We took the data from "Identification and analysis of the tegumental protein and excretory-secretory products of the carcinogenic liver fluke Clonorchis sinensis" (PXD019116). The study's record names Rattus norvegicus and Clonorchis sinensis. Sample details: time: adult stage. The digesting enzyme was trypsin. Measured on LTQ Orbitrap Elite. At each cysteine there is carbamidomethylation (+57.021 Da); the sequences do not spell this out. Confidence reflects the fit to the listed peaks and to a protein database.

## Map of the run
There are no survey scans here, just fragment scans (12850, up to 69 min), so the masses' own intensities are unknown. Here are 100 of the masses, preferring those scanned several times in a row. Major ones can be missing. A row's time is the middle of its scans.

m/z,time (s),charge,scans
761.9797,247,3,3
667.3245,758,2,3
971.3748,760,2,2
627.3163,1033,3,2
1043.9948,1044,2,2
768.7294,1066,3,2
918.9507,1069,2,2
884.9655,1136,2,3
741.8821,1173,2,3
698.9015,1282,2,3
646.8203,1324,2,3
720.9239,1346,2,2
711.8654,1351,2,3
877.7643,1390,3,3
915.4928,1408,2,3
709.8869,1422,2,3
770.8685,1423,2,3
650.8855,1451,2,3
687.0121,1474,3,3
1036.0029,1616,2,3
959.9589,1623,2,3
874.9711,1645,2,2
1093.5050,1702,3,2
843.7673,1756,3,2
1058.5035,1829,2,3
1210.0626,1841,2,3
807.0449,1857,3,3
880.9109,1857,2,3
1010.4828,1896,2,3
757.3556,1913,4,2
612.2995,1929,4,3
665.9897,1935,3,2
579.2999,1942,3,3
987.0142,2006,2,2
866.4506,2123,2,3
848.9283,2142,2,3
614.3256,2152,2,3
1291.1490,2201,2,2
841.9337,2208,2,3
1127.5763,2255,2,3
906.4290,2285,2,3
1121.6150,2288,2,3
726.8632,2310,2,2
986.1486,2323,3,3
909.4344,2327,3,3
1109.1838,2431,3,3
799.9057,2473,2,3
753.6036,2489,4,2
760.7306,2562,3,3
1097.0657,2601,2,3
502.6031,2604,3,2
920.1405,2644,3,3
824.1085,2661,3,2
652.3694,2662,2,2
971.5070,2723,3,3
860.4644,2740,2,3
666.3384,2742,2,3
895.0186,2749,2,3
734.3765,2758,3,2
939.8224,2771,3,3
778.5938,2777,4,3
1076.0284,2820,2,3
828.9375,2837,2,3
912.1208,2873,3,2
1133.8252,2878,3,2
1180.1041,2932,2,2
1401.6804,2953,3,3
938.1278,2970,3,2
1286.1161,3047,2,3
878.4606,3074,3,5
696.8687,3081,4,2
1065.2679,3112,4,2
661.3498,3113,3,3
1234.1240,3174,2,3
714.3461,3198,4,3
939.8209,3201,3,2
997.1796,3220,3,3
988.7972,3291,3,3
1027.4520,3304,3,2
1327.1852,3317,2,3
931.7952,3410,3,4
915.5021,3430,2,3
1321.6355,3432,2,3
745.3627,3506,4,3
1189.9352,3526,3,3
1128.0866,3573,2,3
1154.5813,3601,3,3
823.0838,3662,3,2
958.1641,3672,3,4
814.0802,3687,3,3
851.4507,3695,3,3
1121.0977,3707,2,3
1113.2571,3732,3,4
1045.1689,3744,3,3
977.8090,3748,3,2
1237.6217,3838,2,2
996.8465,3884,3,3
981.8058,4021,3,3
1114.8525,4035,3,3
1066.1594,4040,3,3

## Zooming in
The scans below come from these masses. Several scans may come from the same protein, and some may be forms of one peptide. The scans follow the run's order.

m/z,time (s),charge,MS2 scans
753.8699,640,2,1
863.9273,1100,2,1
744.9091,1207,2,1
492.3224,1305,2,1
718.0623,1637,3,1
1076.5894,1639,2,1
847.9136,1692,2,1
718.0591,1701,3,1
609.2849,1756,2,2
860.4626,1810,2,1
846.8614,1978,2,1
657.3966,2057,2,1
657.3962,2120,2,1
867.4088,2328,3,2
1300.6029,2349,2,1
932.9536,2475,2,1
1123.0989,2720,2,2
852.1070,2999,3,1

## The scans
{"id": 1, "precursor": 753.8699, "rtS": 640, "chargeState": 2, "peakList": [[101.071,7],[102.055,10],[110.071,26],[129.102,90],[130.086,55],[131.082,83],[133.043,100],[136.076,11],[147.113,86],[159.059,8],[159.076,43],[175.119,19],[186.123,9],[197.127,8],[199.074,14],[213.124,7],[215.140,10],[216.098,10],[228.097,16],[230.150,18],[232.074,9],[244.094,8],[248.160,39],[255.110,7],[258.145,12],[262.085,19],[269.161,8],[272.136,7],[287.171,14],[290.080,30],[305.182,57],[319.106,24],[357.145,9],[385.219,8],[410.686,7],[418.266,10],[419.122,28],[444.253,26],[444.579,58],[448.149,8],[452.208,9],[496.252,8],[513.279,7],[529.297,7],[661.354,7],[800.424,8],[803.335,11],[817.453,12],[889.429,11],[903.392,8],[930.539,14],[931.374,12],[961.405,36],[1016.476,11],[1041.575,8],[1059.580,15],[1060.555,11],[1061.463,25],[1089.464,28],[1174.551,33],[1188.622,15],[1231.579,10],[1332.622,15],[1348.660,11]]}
Fragment ions: 147.113 (y1), 248.160 (y2), 305.182 (y3), 418.266 (y4), 661.354 (y6), 817.453 (y7), 930.539 (y8), 1059.580 (y9), 1188.622 (y10), 1348.660 (y11), 159.076 (b2), 319.106 (b3), 448.149 (b4), 961.405 (b8), 1089.464 (b9), 129.102 (y1-H2O), 130.086 (y1-NH3), 230.150 (y2-H2O), 287.171 (y3-H2O), 529.297 (y5-NH3), 800.424 (y7-NH3), 1041.575 (y9-H2O), 131.082 (a2), 1061.463 (a9), 216.098 (int. DQ-CO), 232.074 (int. AC), 244.094 (int. DQ), 262.085 (int. CE-CO), 272.136 (int. RD), 290.080 (int. CE), 385.219 (int. IRD), 419.122 (int. CEE), 513.279 (int. IRDQ), 101.071 (Imm-Q), 102.055 (Imm-E), 133.043 (Imm-C(cam))
Match: SACEEIRDQIGTK
Reliability: 99%
Source protein: 2,4-dienoyl-CoA reductase, mitochondrial (CSKR_104905, A0A419Q778)

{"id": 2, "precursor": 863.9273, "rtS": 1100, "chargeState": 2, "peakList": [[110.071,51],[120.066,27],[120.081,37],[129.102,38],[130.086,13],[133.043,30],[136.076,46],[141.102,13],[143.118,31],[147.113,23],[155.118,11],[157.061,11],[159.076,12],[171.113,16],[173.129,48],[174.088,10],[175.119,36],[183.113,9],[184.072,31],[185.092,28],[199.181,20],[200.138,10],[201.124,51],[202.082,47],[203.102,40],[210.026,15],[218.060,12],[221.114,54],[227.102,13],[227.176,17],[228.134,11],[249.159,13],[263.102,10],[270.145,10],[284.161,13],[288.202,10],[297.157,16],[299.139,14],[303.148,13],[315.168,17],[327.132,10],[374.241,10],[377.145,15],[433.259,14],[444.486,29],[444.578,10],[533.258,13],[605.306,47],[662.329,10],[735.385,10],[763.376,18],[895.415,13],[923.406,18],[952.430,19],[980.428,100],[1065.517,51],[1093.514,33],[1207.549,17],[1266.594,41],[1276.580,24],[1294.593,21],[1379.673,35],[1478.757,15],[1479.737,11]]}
Fragment ions: 120.066 (y1), 221.114 (y2), 1065.517 (y10), 433.259 (b3), 605.306 (b5), 662.329 (b6), 763.376 (b7), 923.406 (b8), 980.428 (b9), 1093.514 (b10), 1207.549 (b11), 1294.593 (b12), 203.102 (y2-H2O), 1276.580 (b12-H2O), 249.159 (a2), 735.385 (a7), 895.415 (a8), 952.430 (a9), 1266.594 (a12), 297.157 (int. INS-H2O), 315.168 (int. INS), 133.043 (Imm-C(cam)), 136.076 (Imm-Y)
Match: IYRGDGTCGINSIVTT
Reliability: 99%
Source protein: Cystein protease (Q9NJW0)

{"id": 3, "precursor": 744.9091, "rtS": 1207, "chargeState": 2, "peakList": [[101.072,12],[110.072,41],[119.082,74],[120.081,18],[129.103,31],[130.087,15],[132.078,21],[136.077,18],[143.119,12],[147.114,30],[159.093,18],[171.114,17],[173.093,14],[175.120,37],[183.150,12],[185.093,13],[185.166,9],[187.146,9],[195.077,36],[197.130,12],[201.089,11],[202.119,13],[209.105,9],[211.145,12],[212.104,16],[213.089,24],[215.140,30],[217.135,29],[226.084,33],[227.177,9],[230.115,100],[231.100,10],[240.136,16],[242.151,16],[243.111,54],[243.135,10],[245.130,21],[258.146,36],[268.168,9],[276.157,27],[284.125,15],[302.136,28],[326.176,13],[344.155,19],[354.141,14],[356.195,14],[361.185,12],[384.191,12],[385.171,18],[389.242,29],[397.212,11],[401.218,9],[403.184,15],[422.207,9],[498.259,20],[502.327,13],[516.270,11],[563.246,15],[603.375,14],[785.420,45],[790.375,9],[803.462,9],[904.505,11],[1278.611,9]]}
Fragment ions: no assignments
Match: unassigned

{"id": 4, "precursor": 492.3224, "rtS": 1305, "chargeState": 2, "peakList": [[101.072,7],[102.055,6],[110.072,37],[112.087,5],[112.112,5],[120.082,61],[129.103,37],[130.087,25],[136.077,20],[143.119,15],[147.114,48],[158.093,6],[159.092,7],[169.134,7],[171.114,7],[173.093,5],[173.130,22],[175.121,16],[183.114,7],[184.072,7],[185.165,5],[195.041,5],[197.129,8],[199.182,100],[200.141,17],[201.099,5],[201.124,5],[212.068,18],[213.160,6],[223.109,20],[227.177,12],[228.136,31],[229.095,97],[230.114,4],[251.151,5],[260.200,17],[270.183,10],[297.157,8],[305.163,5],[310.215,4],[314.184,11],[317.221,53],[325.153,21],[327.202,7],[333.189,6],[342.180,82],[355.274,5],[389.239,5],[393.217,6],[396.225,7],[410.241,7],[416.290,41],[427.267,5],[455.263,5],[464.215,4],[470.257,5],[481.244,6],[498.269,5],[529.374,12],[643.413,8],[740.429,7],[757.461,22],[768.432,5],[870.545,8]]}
Fragment ions: 147.114 (y1), 260.200 (y2), 317.221 (y3), 416.290 (y4), 529.374 (y5), 643.413 (y6), 757.461 (y7), 870.545 (y8), 227.177 (b2), 455.263 (b4), 129.103 (y1-H2O), 130.087 (y1-NH3), 740.429 (y7-NH3), 427.267 (y8-NH3 2+), 199.182 (a2), 270.183 (int. LVG), 327.202 (int. NLV), 342.180 (int. LNN)
Match: LLNNLVGLK
Reliability: 99%
Source protein: Carbonic anhydrase 2 (CSKR_100863, A0A8T1M4I5)

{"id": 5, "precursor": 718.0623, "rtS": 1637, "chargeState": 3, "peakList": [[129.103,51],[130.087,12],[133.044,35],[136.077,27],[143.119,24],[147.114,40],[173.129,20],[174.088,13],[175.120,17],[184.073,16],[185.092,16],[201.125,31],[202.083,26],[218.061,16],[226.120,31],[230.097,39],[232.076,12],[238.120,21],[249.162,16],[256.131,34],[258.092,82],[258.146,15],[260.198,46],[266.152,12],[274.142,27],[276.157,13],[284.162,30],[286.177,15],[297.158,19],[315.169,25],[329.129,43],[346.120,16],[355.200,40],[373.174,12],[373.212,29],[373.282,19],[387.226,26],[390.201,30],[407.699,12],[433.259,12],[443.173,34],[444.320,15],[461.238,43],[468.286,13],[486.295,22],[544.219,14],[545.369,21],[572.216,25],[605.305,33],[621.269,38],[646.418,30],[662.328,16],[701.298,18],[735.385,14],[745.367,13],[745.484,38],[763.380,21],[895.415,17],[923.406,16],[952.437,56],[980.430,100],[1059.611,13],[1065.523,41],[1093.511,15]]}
Relative to scan 2, the neutral mass is about 425.33 Da heavier. Recurring here: scan 2's b3, b5, b6, b7, b8, b9 and b10.
Fragment ions: 147.114 (y1), 260.198 (y2), 373.282 (y3), 444.320 (y4), 545.369 (y5), 646.418 (y6), 745.484 (y7), 433.259 (b3), 605.305 (b5), 662.328 (b6), 763.380 (b7), 923.406 (b8), 980.430 (b9), 1093.511 (b10), 129.103 (y1-H2O), 130.087 (y1-NH3), 745.367 (b7-H2O), 249.162 (a2), 735.385 (a7), 895.415 (a8), 952.437 (a9), 1065.523 (a10), 256.131 (int. TTA-H2O), 274.142 (int. TTA), 286.177 (int. TAI), 297.158 (int. INS-H2O), 315.169 (int. INS), 373.212 (int. VTTA), 387.226 (int. TTAI), 133.044 (Imm-C(cam)), 136.077 (Imm-Y)
Match: IYRGDGTCGINSIVTTAIIK
Reliability: 99%
Source protein: Cystein protease (Q9NJW0)

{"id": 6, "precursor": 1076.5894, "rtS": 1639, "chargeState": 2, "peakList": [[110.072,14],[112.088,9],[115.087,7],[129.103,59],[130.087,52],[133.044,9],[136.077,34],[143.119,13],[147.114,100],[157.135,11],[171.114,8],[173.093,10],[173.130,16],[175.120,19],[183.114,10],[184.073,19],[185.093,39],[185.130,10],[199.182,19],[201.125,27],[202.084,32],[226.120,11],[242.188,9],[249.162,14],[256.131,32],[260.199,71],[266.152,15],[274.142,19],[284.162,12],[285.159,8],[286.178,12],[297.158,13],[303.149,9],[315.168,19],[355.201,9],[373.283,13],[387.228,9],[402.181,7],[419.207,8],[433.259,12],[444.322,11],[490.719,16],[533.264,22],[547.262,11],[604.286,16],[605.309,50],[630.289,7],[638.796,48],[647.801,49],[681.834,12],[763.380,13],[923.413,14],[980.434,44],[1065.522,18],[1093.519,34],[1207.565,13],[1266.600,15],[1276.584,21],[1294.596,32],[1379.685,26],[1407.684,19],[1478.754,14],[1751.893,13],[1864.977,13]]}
Same neutral mass as scan 5, at another charge and at about the same time. Shared peaks include scan 5's b7, b8, b9, b10, y1, y2, y3 and y4.
Fragment ions: 147.114 (y1), 260.199 (y2), 373.283 (y3), 444.322 (y4), 433.259 (b3), 605.309 (b5), 763.380 (b7), 923.413 (b8), 980.434 (b9), 1093.519 (b10), 547.262 (b10 2+), 1207.565 (b11), 604.286 (b11 2+), 1294.596 (b12), 647.801 (b12 2+), 1407.684 (b13), 129.103 (y1-H2O), 130.087 (y1-NH3), 242.188 (y2-H2O), 1276.584 (b12-H2O), 638.796 (b12-H2O 2+), 249.162 (a2), 1065.522 (a10), 1266.600 (a12), 1379.685 (a13), 143.119 (int. GI-CO), 157.135 (int. AI-CO), 171.114 (int. GI), 173.093 (int. TA), 173.130 (int. SI-CO), 183.114 (int. SI-H2O), 184.073 (int. NS-H2O), 185.130 (int. AI), 201.125 (int. SI), 202.084 (int. NS), 256.131 (int. TTA-H2O), 274.142 (int. TTA), 285.159 (int. GIN), 286.178 (int. TAI), 297.158 (int. INS-H2O), 315.168 (int. INS), 387.228 (int. TTAI), 112.088 (Imm-R-NH3), 133.044 (Imm-C(cam)), 136.077 (Imm-Y)
Match: IYRGDGTCGINSIVTTAIIK
Reliability: 99%
Source protein: Cystein protease (Q9NJW0)

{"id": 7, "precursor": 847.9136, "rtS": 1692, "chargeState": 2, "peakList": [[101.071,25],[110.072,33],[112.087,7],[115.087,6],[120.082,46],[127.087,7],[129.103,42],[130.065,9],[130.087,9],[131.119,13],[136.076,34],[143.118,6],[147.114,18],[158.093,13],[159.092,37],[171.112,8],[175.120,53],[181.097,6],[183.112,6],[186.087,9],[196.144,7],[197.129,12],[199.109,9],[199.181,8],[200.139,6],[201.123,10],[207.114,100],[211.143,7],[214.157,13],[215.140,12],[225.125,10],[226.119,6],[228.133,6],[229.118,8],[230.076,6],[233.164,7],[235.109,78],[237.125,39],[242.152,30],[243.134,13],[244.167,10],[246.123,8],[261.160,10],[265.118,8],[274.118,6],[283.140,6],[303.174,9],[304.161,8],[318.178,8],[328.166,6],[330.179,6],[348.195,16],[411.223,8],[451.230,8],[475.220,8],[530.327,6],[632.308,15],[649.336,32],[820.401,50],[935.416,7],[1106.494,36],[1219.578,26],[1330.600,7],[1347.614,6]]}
Fragment ions: 175.120 (y1), 304.161 (y2), 451.230 (y3), 649.336 (y5), 820.401 (y7), 935.416 (y8), 1106.494 (y10), 1219.578 (y11), 1347.614 (y12), 235.109 (b2), 348.195 (b3), 158.093 (y1-NH3), 632.308 (y5-NH3), 1330.600 (y12-NH3), 330.179 (b3-H2O), 207.114 (a2), 143.118 (int. LG-CO), 171.112 (int. LG), 181.097 (int. PT-H2O), 199.109 (int. PT), 214.157 (int. LQ-CO), 233.164 (int. FL-CO), 242.152 (int. LQ), 261.160 (int. FL), 475.220 (int. PTFE), 101.071 (Imm-Q), 112.087 (Imm-R-NH3), 120.082 (Imm-F)
Match: SFLQLGNDGNPTFER
Reliability: 99%
Source protein: Carbonic anhydrase 2 (CSKR_100863, A0A8T1M4I5)

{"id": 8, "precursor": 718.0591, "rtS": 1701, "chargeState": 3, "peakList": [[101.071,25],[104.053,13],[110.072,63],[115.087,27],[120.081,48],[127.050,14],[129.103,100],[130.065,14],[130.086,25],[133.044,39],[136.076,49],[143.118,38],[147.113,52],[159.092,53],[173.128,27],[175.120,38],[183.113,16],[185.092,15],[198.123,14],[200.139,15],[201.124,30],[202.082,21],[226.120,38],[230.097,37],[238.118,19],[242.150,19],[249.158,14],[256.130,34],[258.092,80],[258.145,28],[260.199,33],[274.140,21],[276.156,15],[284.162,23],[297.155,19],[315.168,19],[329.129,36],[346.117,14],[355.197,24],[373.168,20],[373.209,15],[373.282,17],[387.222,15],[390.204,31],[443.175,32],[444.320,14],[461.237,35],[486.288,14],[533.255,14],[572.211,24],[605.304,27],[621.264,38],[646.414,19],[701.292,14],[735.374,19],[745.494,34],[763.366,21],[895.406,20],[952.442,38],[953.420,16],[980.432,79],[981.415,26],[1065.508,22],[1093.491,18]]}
Same neutral mass as scan 6, at another charge. Recurring here: that scan's b5, b7, b9, y1, y2, y3 and y4.
Fragment ions: 147.113 (y1), 260.199 (y2), 373.282 (y3), 444.320 (y4), 646.414 (y6), 745.494 (y7), 605.304 (b5), 763.366 (b7), 980.432 (b9), 129.103 (y1-H2O), 130.086 (y1-NH3), 249.158 (a2), 256.130 (int. TTA-H2O), 274.140 (int. TTA), 297.155 (int. INS-H2O), 315.168 (int. INS), 373.209 (int. VTTA), 387.222 (int. TTAI), 133.044 (Imm-C(cam)), 136.076 (Imm-Y)
Match: IYRGDGTCGINSIVTTAIIK
Reliability: 99%
Source protein: Cystein protease (Q9NJW0)

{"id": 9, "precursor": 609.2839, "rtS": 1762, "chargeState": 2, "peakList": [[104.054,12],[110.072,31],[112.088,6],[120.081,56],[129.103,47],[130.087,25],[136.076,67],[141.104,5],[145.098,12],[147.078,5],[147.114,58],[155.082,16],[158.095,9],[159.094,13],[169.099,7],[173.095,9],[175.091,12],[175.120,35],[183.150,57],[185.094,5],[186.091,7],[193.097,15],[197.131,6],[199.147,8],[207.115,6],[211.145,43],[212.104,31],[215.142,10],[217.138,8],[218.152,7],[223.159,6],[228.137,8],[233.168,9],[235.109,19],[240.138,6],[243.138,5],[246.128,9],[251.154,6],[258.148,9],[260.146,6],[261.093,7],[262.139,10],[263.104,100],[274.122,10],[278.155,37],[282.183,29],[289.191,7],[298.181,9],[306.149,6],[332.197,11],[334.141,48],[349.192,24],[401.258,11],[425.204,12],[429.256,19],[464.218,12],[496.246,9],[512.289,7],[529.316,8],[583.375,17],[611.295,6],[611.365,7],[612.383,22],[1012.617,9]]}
Fragment ions: 147.114 (y1), 278.155 (y2), 349.192 (y3), 464.218 (y4), 611.295 (y5), 306.149 (y5 2+), 129.103 (y1-H2O), 130.087 (y1-NH3), 260.146 (y2-H2O), 240.138 (int. GSI-H2O), 258.148 (int. GSI), 334.141 (int. FDA), 104.054 (Imm-M), 120.081 (Imm-F), 136.076 (Imm-Y)
Match: EGYGSIFDAMK
Reliability: 80%
Source protein: Carbonic anhydrase 2 (CSKR_100863, A0A8T1M4I5), if the peptide is right

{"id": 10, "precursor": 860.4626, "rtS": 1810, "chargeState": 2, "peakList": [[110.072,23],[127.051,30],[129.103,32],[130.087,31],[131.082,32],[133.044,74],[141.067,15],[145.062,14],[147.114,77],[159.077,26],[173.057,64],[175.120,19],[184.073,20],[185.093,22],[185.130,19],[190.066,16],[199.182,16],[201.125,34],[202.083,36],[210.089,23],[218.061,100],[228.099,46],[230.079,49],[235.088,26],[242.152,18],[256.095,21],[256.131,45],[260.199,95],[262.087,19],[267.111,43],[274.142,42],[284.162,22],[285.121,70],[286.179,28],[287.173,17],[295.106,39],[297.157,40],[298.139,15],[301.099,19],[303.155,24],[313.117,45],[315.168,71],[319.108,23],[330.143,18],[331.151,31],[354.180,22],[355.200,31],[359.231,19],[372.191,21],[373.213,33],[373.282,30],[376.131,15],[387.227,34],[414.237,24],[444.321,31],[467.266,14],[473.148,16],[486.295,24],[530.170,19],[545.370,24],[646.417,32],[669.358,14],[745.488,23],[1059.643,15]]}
Compared with scan 8, this peptide measures about 432.24 Da lighter. The peaks in common include that scan's y1, y2, y3, y4, y6 and y7. Moved by the same mass: scan 8's b5 to 173.057 (b2 here).
Fragment ions: 147.114 (y1), 260.199 (y2), 373.282 (y3), 444.321 (y4), 545.370 (y5), 646.417 (y6), 745.488 (y7), 1059.643 (y10), 173.057 (b2), 230.079 (b3), 129.103 (y1-H2O), 130.087 (y1-NH3), 313.117 (b4-H2O), 473.148 (b5-H2O), 530.170 (b6-H2O), 145.062 (a2), 202.083 (a3), 256.131 (int. TTA-H2O), 274.142 (int. TTA), 286.179 (int. TAI), 297.157 (int. INS-H2O), 301.099 (int. GTC-H2O), 315.168 (int. INS), 319.108 (int. GTC), 372.191 (int. GINS), 373.213 (int. VTTA), 376.131 (int. GTCG), 387.227 (int. TTAI), 414.237 (int. NSIV), 133.044 (Imm-C(cam))
Match: GDGTCGINSIVTTAIIK
Reliability: 99%
Source protein: Cystein protease (Q9NJW0)

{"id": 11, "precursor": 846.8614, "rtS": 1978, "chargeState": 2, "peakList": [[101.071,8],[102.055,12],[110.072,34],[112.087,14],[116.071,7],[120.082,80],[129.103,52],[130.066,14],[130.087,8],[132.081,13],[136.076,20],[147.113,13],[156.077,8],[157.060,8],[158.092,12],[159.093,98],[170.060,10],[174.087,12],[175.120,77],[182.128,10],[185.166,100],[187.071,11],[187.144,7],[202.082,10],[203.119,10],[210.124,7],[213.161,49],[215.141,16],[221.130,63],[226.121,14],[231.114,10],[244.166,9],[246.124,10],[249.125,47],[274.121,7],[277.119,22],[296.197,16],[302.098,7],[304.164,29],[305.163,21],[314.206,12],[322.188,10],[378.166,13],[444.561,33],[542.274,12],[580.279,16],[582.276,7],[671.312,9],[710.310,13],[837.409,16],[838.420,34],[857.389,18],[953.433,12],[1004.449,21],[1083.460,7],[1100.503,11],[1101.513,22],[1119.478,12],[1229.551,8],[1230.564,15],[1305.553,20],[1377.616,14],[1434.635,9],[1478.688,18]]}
Fragment ions: 175.120 (y1), 322.188 (y2), 542.274 (y4), 671.312 (y5), 857.389 (y7), 1004.449 (y8), 1119.478 (y9), 1305.553 (y11), 202.082 (b2), 158.092 (y1-NH3), 305.163 (y2-NH3), 174.087 (a2), 302.098 (int. GED), 102.055 (Imm-E), 112.087 (Imm-R-NH3), 120.082 (Imm-F), 136.076 (Imm-Y), 159.093 (Imm-W)
Match: NSWGEDFGEEGYFR
Reliability: 99%
Source protein: Cystein protease (Q9NJW0)

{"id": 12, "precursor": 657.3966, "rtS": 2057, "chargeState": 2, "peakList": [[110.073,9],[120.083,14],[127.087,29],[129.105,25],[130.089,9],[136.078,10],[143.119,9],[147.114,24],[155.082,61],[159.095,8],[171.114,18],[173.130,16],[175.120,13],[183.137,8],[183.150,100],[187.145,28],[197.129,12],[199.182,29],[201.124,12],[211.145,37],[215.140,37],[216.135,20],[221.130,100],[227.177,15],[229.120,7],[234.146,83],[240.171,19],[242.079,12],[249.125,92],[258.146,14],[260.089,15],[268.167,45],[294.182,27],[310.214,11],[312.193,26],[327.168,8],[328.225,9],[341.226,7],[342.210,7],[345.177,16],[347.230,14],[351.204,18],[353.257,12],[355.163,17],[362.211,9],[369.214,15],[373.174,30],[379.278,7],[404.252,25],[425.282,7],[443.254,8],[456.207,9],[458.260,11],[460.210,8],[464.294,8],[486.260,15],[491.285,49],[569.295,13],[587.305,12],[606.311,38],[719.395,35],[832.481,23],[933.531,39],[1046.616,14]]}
Fragment ions: 147.114 (y1), 234.146 (y2), 347.230 (y3), 404.252 (y4), 491.285 (y5), 606.311 (y6), 719.395 (y7), 832.481 (y8), 933.531 (y9), 1046.616 (y10), 171.114 (b2), 268.167 (b3), 130.089 (y1-NH3), 216.135 (y2-H2O), 458.260 (y9-H2O 2+), 464.294 (b5-H2O), 143.119 (a2), 240.171 (a3), 242.079 (int. DSG-H2O), 258.146 (int. SGI), 260.089 (int. DSG), 294.182 (int. PLT-H2O), 310.214 (int. LTL-H2O), 312.193 (int. PLT), 328.225 (int. LTL), 345.177 (int. SGIS), 369.214 (int. GPLT), 373.174 (int. LDSG), 443.254 (int. TLLD)
Match: LGPLTLLDSGISK
Reliability: 99%
Source protein: Carbonic anhydrase 2 (CSKR_100863, A0A8T1M4I5)

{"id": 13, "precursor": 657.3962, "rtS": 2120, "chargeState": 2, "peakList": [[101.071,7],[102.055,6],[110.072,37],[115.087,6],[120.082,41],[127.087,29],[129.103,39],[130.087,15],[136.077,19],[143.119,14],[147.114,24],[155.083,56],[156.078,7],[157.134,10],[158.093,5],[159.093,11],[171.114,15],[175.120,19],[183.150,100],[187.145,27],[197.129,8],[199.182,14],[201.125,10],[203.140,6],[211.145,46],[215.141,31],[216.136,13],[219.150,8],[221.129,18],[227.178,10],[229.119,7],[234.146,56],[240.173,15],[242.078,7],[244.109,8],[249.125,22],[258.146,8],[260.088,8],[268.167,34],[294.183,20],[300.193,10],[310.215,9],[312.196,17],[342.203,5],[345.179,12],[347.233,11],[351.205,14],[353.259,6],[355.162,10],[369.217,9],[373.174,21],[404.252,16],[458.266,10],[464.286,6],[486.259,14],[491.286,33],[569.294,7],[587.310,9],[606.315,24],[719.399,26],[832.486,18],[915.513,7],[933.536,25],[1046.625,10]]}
Same precursor as scan 12. Shared peaks include scan 12's y3, y4, y5, y6, y7, y8, y9 and y10.
Fragment ions: 147.114 (y1), 234.146 (y2), 347.233 (y3), 404.252 (y4), 491.286 (y5), 606.315 (y6), 719.399 (y7), 832.486 (y8), 933.536 (y9), 1046.625 (y10), 171.114 (b2), 268.167 (b3), 129.103 (y1-H2O), 130.087 (y1-NH3), 216.136 (y2-H2O), 915.513 (y9-H2O), 458.266 (y9-H2O 2+), 464.286 (b5-H2O), 143.119 (a2), 240.173 (a3), 242.078 (int. DSG-H2O), 258.146 (int. SGI), 260.088 (int. DSG), 294.183 (int. PLT-H2O), 312.196 (int. PLT), 342.203 (int. LLD), 345.179 (int. SGIS), 369.217 (int. GPLT), 373.174 (int. LDSG)
Match: LGPLTLLDSGISK
Reliability: 99%
Source protein: Carbonic anhydrase 2 (CSKR_100863, A0A8T1M4I5)

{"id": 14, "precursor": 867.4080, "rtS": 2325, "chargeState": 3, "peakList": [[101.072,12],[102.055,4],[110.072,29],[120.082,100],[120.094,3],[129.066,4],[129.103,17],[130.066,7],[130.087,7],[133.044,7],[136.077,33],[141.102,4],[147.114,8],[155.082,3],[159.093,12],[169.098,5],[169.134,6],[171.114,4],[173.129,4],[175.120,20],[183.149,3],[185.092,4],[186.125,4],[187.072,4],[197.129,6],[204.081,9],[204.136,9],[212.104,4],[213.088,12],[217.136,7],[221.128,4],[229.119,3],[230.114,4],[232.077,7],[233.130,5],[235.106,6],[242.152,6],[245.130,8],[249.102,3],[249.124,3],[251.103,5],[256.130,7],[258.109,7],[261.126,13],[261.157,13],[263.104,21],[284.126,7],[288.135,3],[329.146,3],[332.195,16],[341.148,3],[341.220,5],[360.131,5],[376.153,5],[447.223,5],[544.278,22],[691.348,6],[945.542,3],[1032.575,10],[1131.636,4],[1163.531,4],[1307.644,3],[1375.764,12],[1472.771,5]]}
Fragment ions: 147.114 (y1), 204.136 (y2), 261.157 (y3), 332.195 (y4), 447.223 (y5), 544.278 (y6), 691.348 (y7), 261.126 (b2), 376.153 (b3), 129.103 (y1-H2O), 130.087 (y1-NH3), 186.125 (y2-H2O), 233.130 (a2), 129.066 (int. AG), 155.082 (int. GP), 185.092 (int. PD-CO), 187.072 (int. GE), 213.088 (int. PD), 217.136 (int. FP-CO), 242.152 (int. LQ), 245.130 (int. FP), 263.104 (int. FD), 284.126 (int. PDA), 288.135 (int. TW), 341.148 (int. PDAG), 341.220 (int. VLQ), 101.072 (Imm-Q), 102.055 (Imm-E), 110.072 (Imm-H), 120.082 (Imm-F), 136.077 (Imm-Y), 159.093 (Imm-W)
Match: [Acetyl]-AFDYGEEHGPHTWVLQFPDAGGK
Reliability: 90%
Source protein: Carbonic anhydrase 2 (CSKR_100863, A0A8T1M4I5)

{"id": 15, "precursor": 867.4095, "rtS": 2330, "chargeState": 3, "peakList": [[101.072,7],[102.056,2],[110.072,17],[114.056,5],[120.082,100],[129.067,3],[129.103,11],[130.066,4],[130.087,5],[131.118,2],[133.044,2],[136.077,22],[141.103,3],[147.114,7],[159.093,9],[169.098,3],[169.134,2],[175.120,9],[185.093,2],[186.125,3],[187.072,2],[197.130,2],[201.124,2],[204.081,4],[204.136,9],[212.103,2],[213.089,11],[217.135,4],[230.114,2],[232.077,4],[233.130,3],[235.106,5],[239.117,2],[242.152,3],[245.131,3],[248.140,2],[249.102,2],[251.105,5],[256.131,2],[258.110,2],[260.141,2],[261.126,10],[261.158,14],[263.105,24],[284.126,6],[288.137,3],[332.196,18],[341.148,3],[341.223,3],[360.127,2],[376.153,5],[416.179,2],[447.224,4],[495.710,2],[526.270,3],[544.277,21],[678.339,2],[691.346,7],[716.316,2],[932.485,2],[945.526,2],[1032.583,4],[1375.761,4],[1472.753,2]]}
The same precursor as scan 14 and at about the same time. The peaks in common include scan 14's b3, y1, y2, y3, y4, y5, y6 and y7.
Fragment ions: 147.114 (y1), 204.136 (y2), 261.158 (y3), 332.196 (y4), 447.224 (y5), 544.277 (y6), 691.346 (y7), 932.485 (y9), 114.056 (b1), 261.126 (b2), 376.153 (b3), 129.103 (y1-H2O), 130.087 (y1-NH3), 186.125 (y2-H2O), 526.270 (y6-H2O), 233.130 (a2), 129.067 (int. AG), 185.093 (int. PD-CO), 187.072 (int. GE), 213.089 (int. PD), 217.135 (int. FP-CO), 239.117 (int. HT), 242.152 (int. LQ), 245.131 (int. FP), 260.141 (int. TW-CO), 263.105 (int. FD), 284.126 (int. PDA), 288.137 (int. TW), 341.148 (int. PDAG), 341.223 (int. VLQ), 101.072 (Imm-Q), 102.056 (Imm-E), 110.072 (Imm-H), 120.082 (Imm-F), 136.077 (Imm-Y), 159.093 (Imm-W)
Match: [Acetyl]-AFDYGEEHGPHTWVLQFPDAGGK
Reliability: 99%
Source protein: Carbonic anhydrase 2 (CSKR_100863, A0A8T1M4I5)

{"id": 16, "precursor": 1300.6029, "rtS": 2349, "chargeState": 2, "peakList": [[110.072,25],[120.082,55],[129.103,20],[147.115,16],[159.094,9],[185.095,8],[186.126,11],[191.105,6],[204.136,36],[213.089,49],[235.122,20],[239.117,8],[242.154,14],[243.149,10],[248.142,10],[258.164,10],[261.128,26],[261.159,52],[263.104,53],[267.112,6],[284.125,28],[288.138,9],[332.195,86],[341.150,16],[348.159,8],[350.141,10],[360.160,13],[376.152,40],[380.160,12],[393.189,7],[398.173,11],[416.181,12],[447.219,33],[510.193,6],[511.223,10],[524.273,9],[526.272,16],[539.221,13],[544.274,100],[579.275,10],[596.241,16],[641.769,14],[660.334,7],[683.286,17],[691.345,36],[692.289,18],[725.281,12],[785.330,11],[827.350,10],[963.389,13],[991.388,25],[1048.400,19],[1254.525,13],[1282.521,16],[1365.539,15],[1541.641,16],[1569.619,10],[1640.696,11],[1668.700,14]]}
The same neutral mass as scan 14, at another charge and at about the same time. Recurring here: scan 14's b3, y1, y2, y3, y4, y5, y6 and y7.
Fragment ions: 147.115 (y1), 204.136 (y2), 261.159 (y3), 332.195 (y4), 447.219 (y5), 544.274 (y6), 691.345 (y7), 261.128 (b2), 376.152 (b3), 539.221 (b4), 596.241 (b5), 725.281 (b6), 991.388 (b8), 1048.400 (b9), 1282.521 (b11), 641.769 (b11 2+), 692.289 (b12 2+), 1569.619 (b13), 785.330 (b13 2+), 1668.700 (b14), 129.103 (y1-H2O), 186.126 (y2-H2O), 243.149 (y3-H2O), 526.272 (y6-H2O), 1365.539 (b12-H2O), 683.286 (b12-H2O 2+), 348.159 (a3), 511.223 (a4), 963.389 (a8), 1254.525 (a11), 185.095 (int. PD-CO), 213.089 (int. PD), 235.122 (int. PH), 239.117 (int. HT), 242.154 (int. LQ), 263.104 (int. FD), 267.112 (int. EH), 284.125 (int. PDA), 288.138 (int. TW), 341.150 (int. PDAG), 360.160 (int. FPD), 393.189 (int. GPHT), 110.072 (Imm-H), 120.082 (Imm-F), 159.094 (Imm-W)
Match: [Acetyl]-AFDYGEEHGPHTWVLQFPDAGGK
Reliability: 99%
Source protein: Carbonic anhydrase 2 (CSKR_100863, A0A8T1M4I5)

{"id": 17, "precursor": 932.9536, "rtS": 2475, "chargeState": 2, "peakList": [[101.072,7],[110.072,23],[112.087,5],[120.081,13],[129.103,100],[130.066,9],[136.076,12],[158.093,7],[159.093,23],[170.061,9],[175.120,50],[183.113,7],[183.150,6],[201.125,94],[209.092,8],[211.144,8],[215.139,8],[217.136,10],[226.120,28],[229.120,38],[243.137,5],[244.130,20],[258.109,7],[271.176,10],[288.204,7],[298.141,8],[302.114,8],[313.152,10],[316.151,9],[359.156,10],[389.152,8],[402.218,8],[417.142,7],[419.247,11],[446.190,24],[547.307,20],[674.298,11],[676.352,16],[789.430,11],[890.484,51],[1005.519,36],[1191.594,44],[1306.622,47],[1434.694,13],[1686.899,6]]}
Fragment ions: 175.120 (y1), 288.204 (y2), 419.247 (y3), 547.307 (y4), 676.352 (y5), 789.430 (y6), 890.484 (y7), 1005.519 (y8), 1191.594 (y9), 1306.622 (y10), 1434.694 (y11), 229.120 (b2), 316.151 (b3), 674.298 (b6), 158.093 (y1-NH3), 271.176 (y2-NH3), 402.218 (y3-NH3), 298.141 (b3-H2O), 201.125 (a2), 215.139 (int. TI), 243.137 (int. IE), 244.130 (int. DK), 258.109 (int. EQ), 302.114 (int. DW), 359.156 (int. DKD), 389.152 (int. EQM), 417.142 (int. DWD), 446.190 (int. SDKD), 101.072 (Imm-Q), 112.087 (Imm-R-NH3), 159.093 (Imm-W)
Match: DLSDKDWDTIEQMIR
Reliability: 99%
Source protein: 2,4-dienoyl-CoA reductase, mitochondrial (CSKR_104905, A0A419Q778)

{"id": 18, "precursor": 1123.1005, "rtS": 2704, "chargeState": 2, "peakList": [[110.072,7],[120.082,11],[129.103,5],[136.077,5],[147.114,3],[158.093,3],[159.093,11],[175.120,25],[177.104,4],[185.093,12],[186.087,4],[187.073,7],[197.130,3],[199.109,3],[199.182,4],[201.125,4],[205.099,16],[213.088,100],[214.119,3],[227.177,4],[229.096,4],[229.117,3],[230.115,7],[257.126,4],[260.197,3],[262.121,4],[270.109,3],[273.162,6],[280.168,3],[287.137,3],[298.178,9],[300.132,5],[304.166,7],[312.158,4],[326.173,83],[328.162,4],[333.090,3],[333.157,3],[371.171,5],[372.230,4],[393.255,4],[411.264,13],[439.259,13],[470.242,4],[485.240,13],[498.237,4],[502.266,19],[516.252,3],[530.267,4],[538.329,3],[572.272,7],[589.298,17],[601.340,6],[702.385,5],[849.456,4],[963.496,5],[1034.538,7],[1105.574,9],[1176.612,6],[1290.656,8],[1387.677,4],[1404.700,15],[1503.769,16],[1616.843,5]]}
Fragment ions: 175.120 (y1), 502.266 (y4), 589.298 (y5), 702.385 (y6), 849.456 (y7), 963.496 (y8), 1034.538 (y9), 1105.574 (y10), 1176.612 (y11), 1290.656 (y12), 1404.700 (y13), 1503.769 (y14), 1616.843 (y15), 205.099 (b2), 304.166 (b3), 516.252 (b5), 158.093 (y1-NH3), 287.137 (y2-NH3), 485.240 (y4-NH3), 572.272 (y5-NH3), 1387.677 (y13-NH3), 498.237 (b5-H2O), 177.104 (a2), 214.119 (int. AAA), 257.126 (int. NAA), 280.168 (int. ISP-H2O), 298.178 (int. ISP), 300.132 (int. NNA), 312.158 (int. VPD), 326.173 (int. PDL), 328.162 (int. VNN), 333.157 (int. ANF), 371.171 (int. NNAA), 439.259 (int. PDLI), 538.329 (int. PDLIV), 120.082 (Imm-F)
Match: FGVPDLIVNNAAANFISPTER
Reliability: 99%
Source protein: 2,4-dienoyl-CoA reductase, mitochondrial (CSKR_104905, A0A419Q778)

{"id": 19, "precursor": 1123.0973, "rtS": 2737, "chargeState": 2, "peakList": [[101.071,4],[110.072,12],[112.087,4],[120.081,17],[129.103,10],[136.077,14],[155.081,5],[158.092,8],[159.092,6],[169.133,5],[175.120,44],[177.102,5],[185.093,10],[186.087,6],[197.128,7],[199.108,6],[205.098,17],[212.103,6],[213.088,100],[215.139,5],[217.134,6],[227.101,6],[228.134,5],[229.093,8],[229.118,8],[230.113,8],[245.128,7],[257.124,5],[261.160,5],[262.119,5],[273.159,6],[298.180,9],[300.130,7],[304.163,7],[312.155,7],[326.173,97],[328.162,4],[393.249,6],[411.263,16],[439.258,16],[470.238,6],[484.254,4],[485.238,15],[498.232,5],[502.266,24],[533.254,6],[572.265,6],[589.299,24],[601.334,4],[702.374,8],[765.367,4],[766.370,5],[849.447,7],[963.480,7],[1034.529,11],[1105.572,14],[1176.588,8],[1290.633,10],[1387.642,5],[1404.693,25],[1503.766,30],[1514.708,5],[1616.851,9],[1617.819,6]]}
Same precursor as scan 18. The peaks in common include that scan's y8, y9, y10, y11, y12, y13, y14 and y15.
Fragment ions: 175.120 (y1), 502.266 (y4), 589.299 (y5), 702.374 (y6), 849.447 (y7), 963.480 (y8), 1034.529 (y9), 1105.572 (y10), 1176.588 (y11), 1290.633 (y12), 1404.693 (y13), 1503.766 (y14), 1616.851 (y15), 205.098 (b2), 304.163 (b3), 158.092 (y1-NH3), 484.254 (y4-H2O), 485.238 (y4-NH3), 572.265 (y5-NH3), 1387.642 (y13-NH3), 498.232 (b5-H2O), 177.102 (a2), 169.133 (int. VP-CO), 185.093 (int. SP), 186.087 (int. NA), 197.128 (int. VP), 199.108 (int. PT), 213.088 (int. PD), 229.093 (int. NN), 229.118 (int. DL), 257.124 (int. NAA), 261.160 (int. FI), 262.119 (int. NF), 300.130 (int. NNA), 312.155 (int. VPD), 326.173 (int. PDL), 328.162 (int. VNN), 439.258 (int. PDLI), 112.087 (Imm-R-NH3), 120.081 (Imm-F)
Match: FGVPDLIVNNAAANFISPTER
Reliability: 99%
Source protein: 2,4-dienoyl-CoA reductase, mitochondrial (CSKR_104905, A0A419Q778)

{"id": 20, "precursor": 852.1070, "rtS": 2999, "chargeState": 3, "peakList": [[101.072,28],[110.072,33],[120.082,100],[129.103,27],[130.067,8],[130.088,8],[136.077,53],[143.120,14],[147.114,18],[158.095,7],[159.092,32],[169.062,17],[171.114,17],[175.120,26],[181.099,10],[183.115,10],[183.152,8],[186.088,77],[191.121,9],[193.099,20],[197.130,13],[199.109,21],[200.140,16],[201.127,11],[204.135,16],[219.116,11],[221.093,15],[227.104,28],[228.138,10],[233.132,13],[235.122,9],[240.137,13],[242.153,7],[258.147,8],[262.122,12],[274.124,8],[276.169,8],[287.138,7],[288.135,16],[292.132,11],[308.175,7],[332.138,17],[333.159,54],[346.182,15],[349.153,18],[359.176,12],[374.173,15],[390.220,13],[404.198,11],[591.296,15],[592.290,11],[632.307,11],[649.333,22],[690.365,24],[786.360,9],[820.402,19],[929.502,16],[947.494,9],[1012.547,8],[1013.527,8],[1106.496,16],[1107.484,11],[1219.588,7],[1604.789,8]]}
Relative to scan 7, this peptide measures about 859.49 Da heavier. Shared peaks include scan 7's y1, y5, y7, y10 and y11.
Fragment ions: 175.120 (y1), 649.333 (y5), 820.402 (y7), 1106.496 (y10), 1219.588 (y11), 235.122 (b2), 591.296 (b6), 690.365 (b7), 947.494 (b10), 158.095 (y1-NH3), 287.138 (y2-NH3), 632.307 (y5-NH3), 332.138 (b3-H2O), 929.502 (b10-H2O), 240.137 (int. LGS-H2O), 242.153 (int. GLA), 258.147 (int. LGS), 292.132 (int. GSF), 101.072 (Imm-Q), 110.072 (Imm-H), 120.082 (Imm-F)
Match: HPDGLAVLGSFLQLGNDGNPTFER
Reliability: 90%
Source protein: Carbonic anhydrase 2 (CSKR_100863, A0A8T1M4I5)

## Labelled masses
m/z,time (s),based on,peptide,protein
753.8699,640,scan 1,SACEEIRDQIGTK,"2,4-dienoyl-CoA reductase, mitochondrial (A0A419Q778)"
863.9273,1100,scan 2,IYRGDGTCGINSIVTT,Cystein protease (Q9NJW0)
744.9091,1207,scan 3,not assigned,-
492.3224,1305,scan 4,LLNNLVGLK,Carbonic anhydrase 2 (A0A8T1M4I5)
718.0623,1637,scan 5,IYRGDGTCGINSIVTTAIIK,Cystein protease (Q9NJW0)
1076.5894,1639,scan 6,IYRGDGTCGINSIVTTAIIK,Cystein protease (Q9NJW0)
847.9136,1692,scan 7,SFLQLGNDGNPTFER,Carbonic anhydrase 2 (A0A8T1M4I5)
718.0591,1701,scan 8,IYRGDGTCGINSIVTTAIIK,Cystein protease (Q9NJW0)
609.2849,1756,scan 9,EGYGSIFDAMK (uncertain),"Carbonic anhydrase 2 (A0A8T1M4I5), if the peptide is right"
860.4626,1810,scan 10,GDGTCGINSIVTTAIIK,Cystein protease (Q9NJW0)
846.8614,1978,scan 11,NSWGEDFGEEGYFR,Cystein protease (Q9NJW0)
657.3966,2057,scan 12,LGPLTLLDSGISK,Carbonic anhydrase 2 (A0A8T1M4I5)
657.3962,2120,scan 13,LGPLTLLDSGISK,Carbonic anhydrase 2 (A0A8T1M4I5)
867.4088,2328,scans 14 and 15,[Acetyl]-AFDYGEEHGPHTWVLQFPDAGGK,Carbonic anhydrase 2 (A0A8T1M4I5)
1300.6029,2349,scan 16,[Acetyl]-AFDYGEEHGPHTWVLQFPDAGGK,Carbonic anhydrase 2 (A0A8T1M4I5)
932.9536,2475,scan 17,DLSDKDWDTIEQMIR,"2,4-dienoyl-CoA reductase, mitochondrial (A0A419Q778)"
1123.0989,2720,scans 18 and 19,FGVPDLIVNNAAANFISPTER,"2,4-dienoyl-CoA reductase, mitochondrial (A0A419Q778)"
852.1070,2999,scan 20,HPDGLAVLGSFLQLGNDGNPTFER,Carbonic anhydrase 2 (A0A8T1M4I5)

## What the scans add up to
- Scans 1, 17, 18 and 19: 3 peptides of 2,4-dienoyl-CoA reductase, mitochondrial (CSKR_104905, A0A419Q778). These scans cover residues 81-93, 119-139 and 301-315 of its 320 residues.
- Scans 2, 5, 6, 8, 10 and 11: 4 peptides of Cystein protease (Q9NJW0). These scans cover residues 293-326 of its 326 residues.
- Scans 4, 7, 12, 13, 14, 15, 16 and 20: 5 peptides of Carbonic anhydrase 2 (CSKR_100863, A0A8T1M4I5). These scans cover residues 2-24, 42-54 and 131-163 of its 255 residues. Scan 9 may belong here too.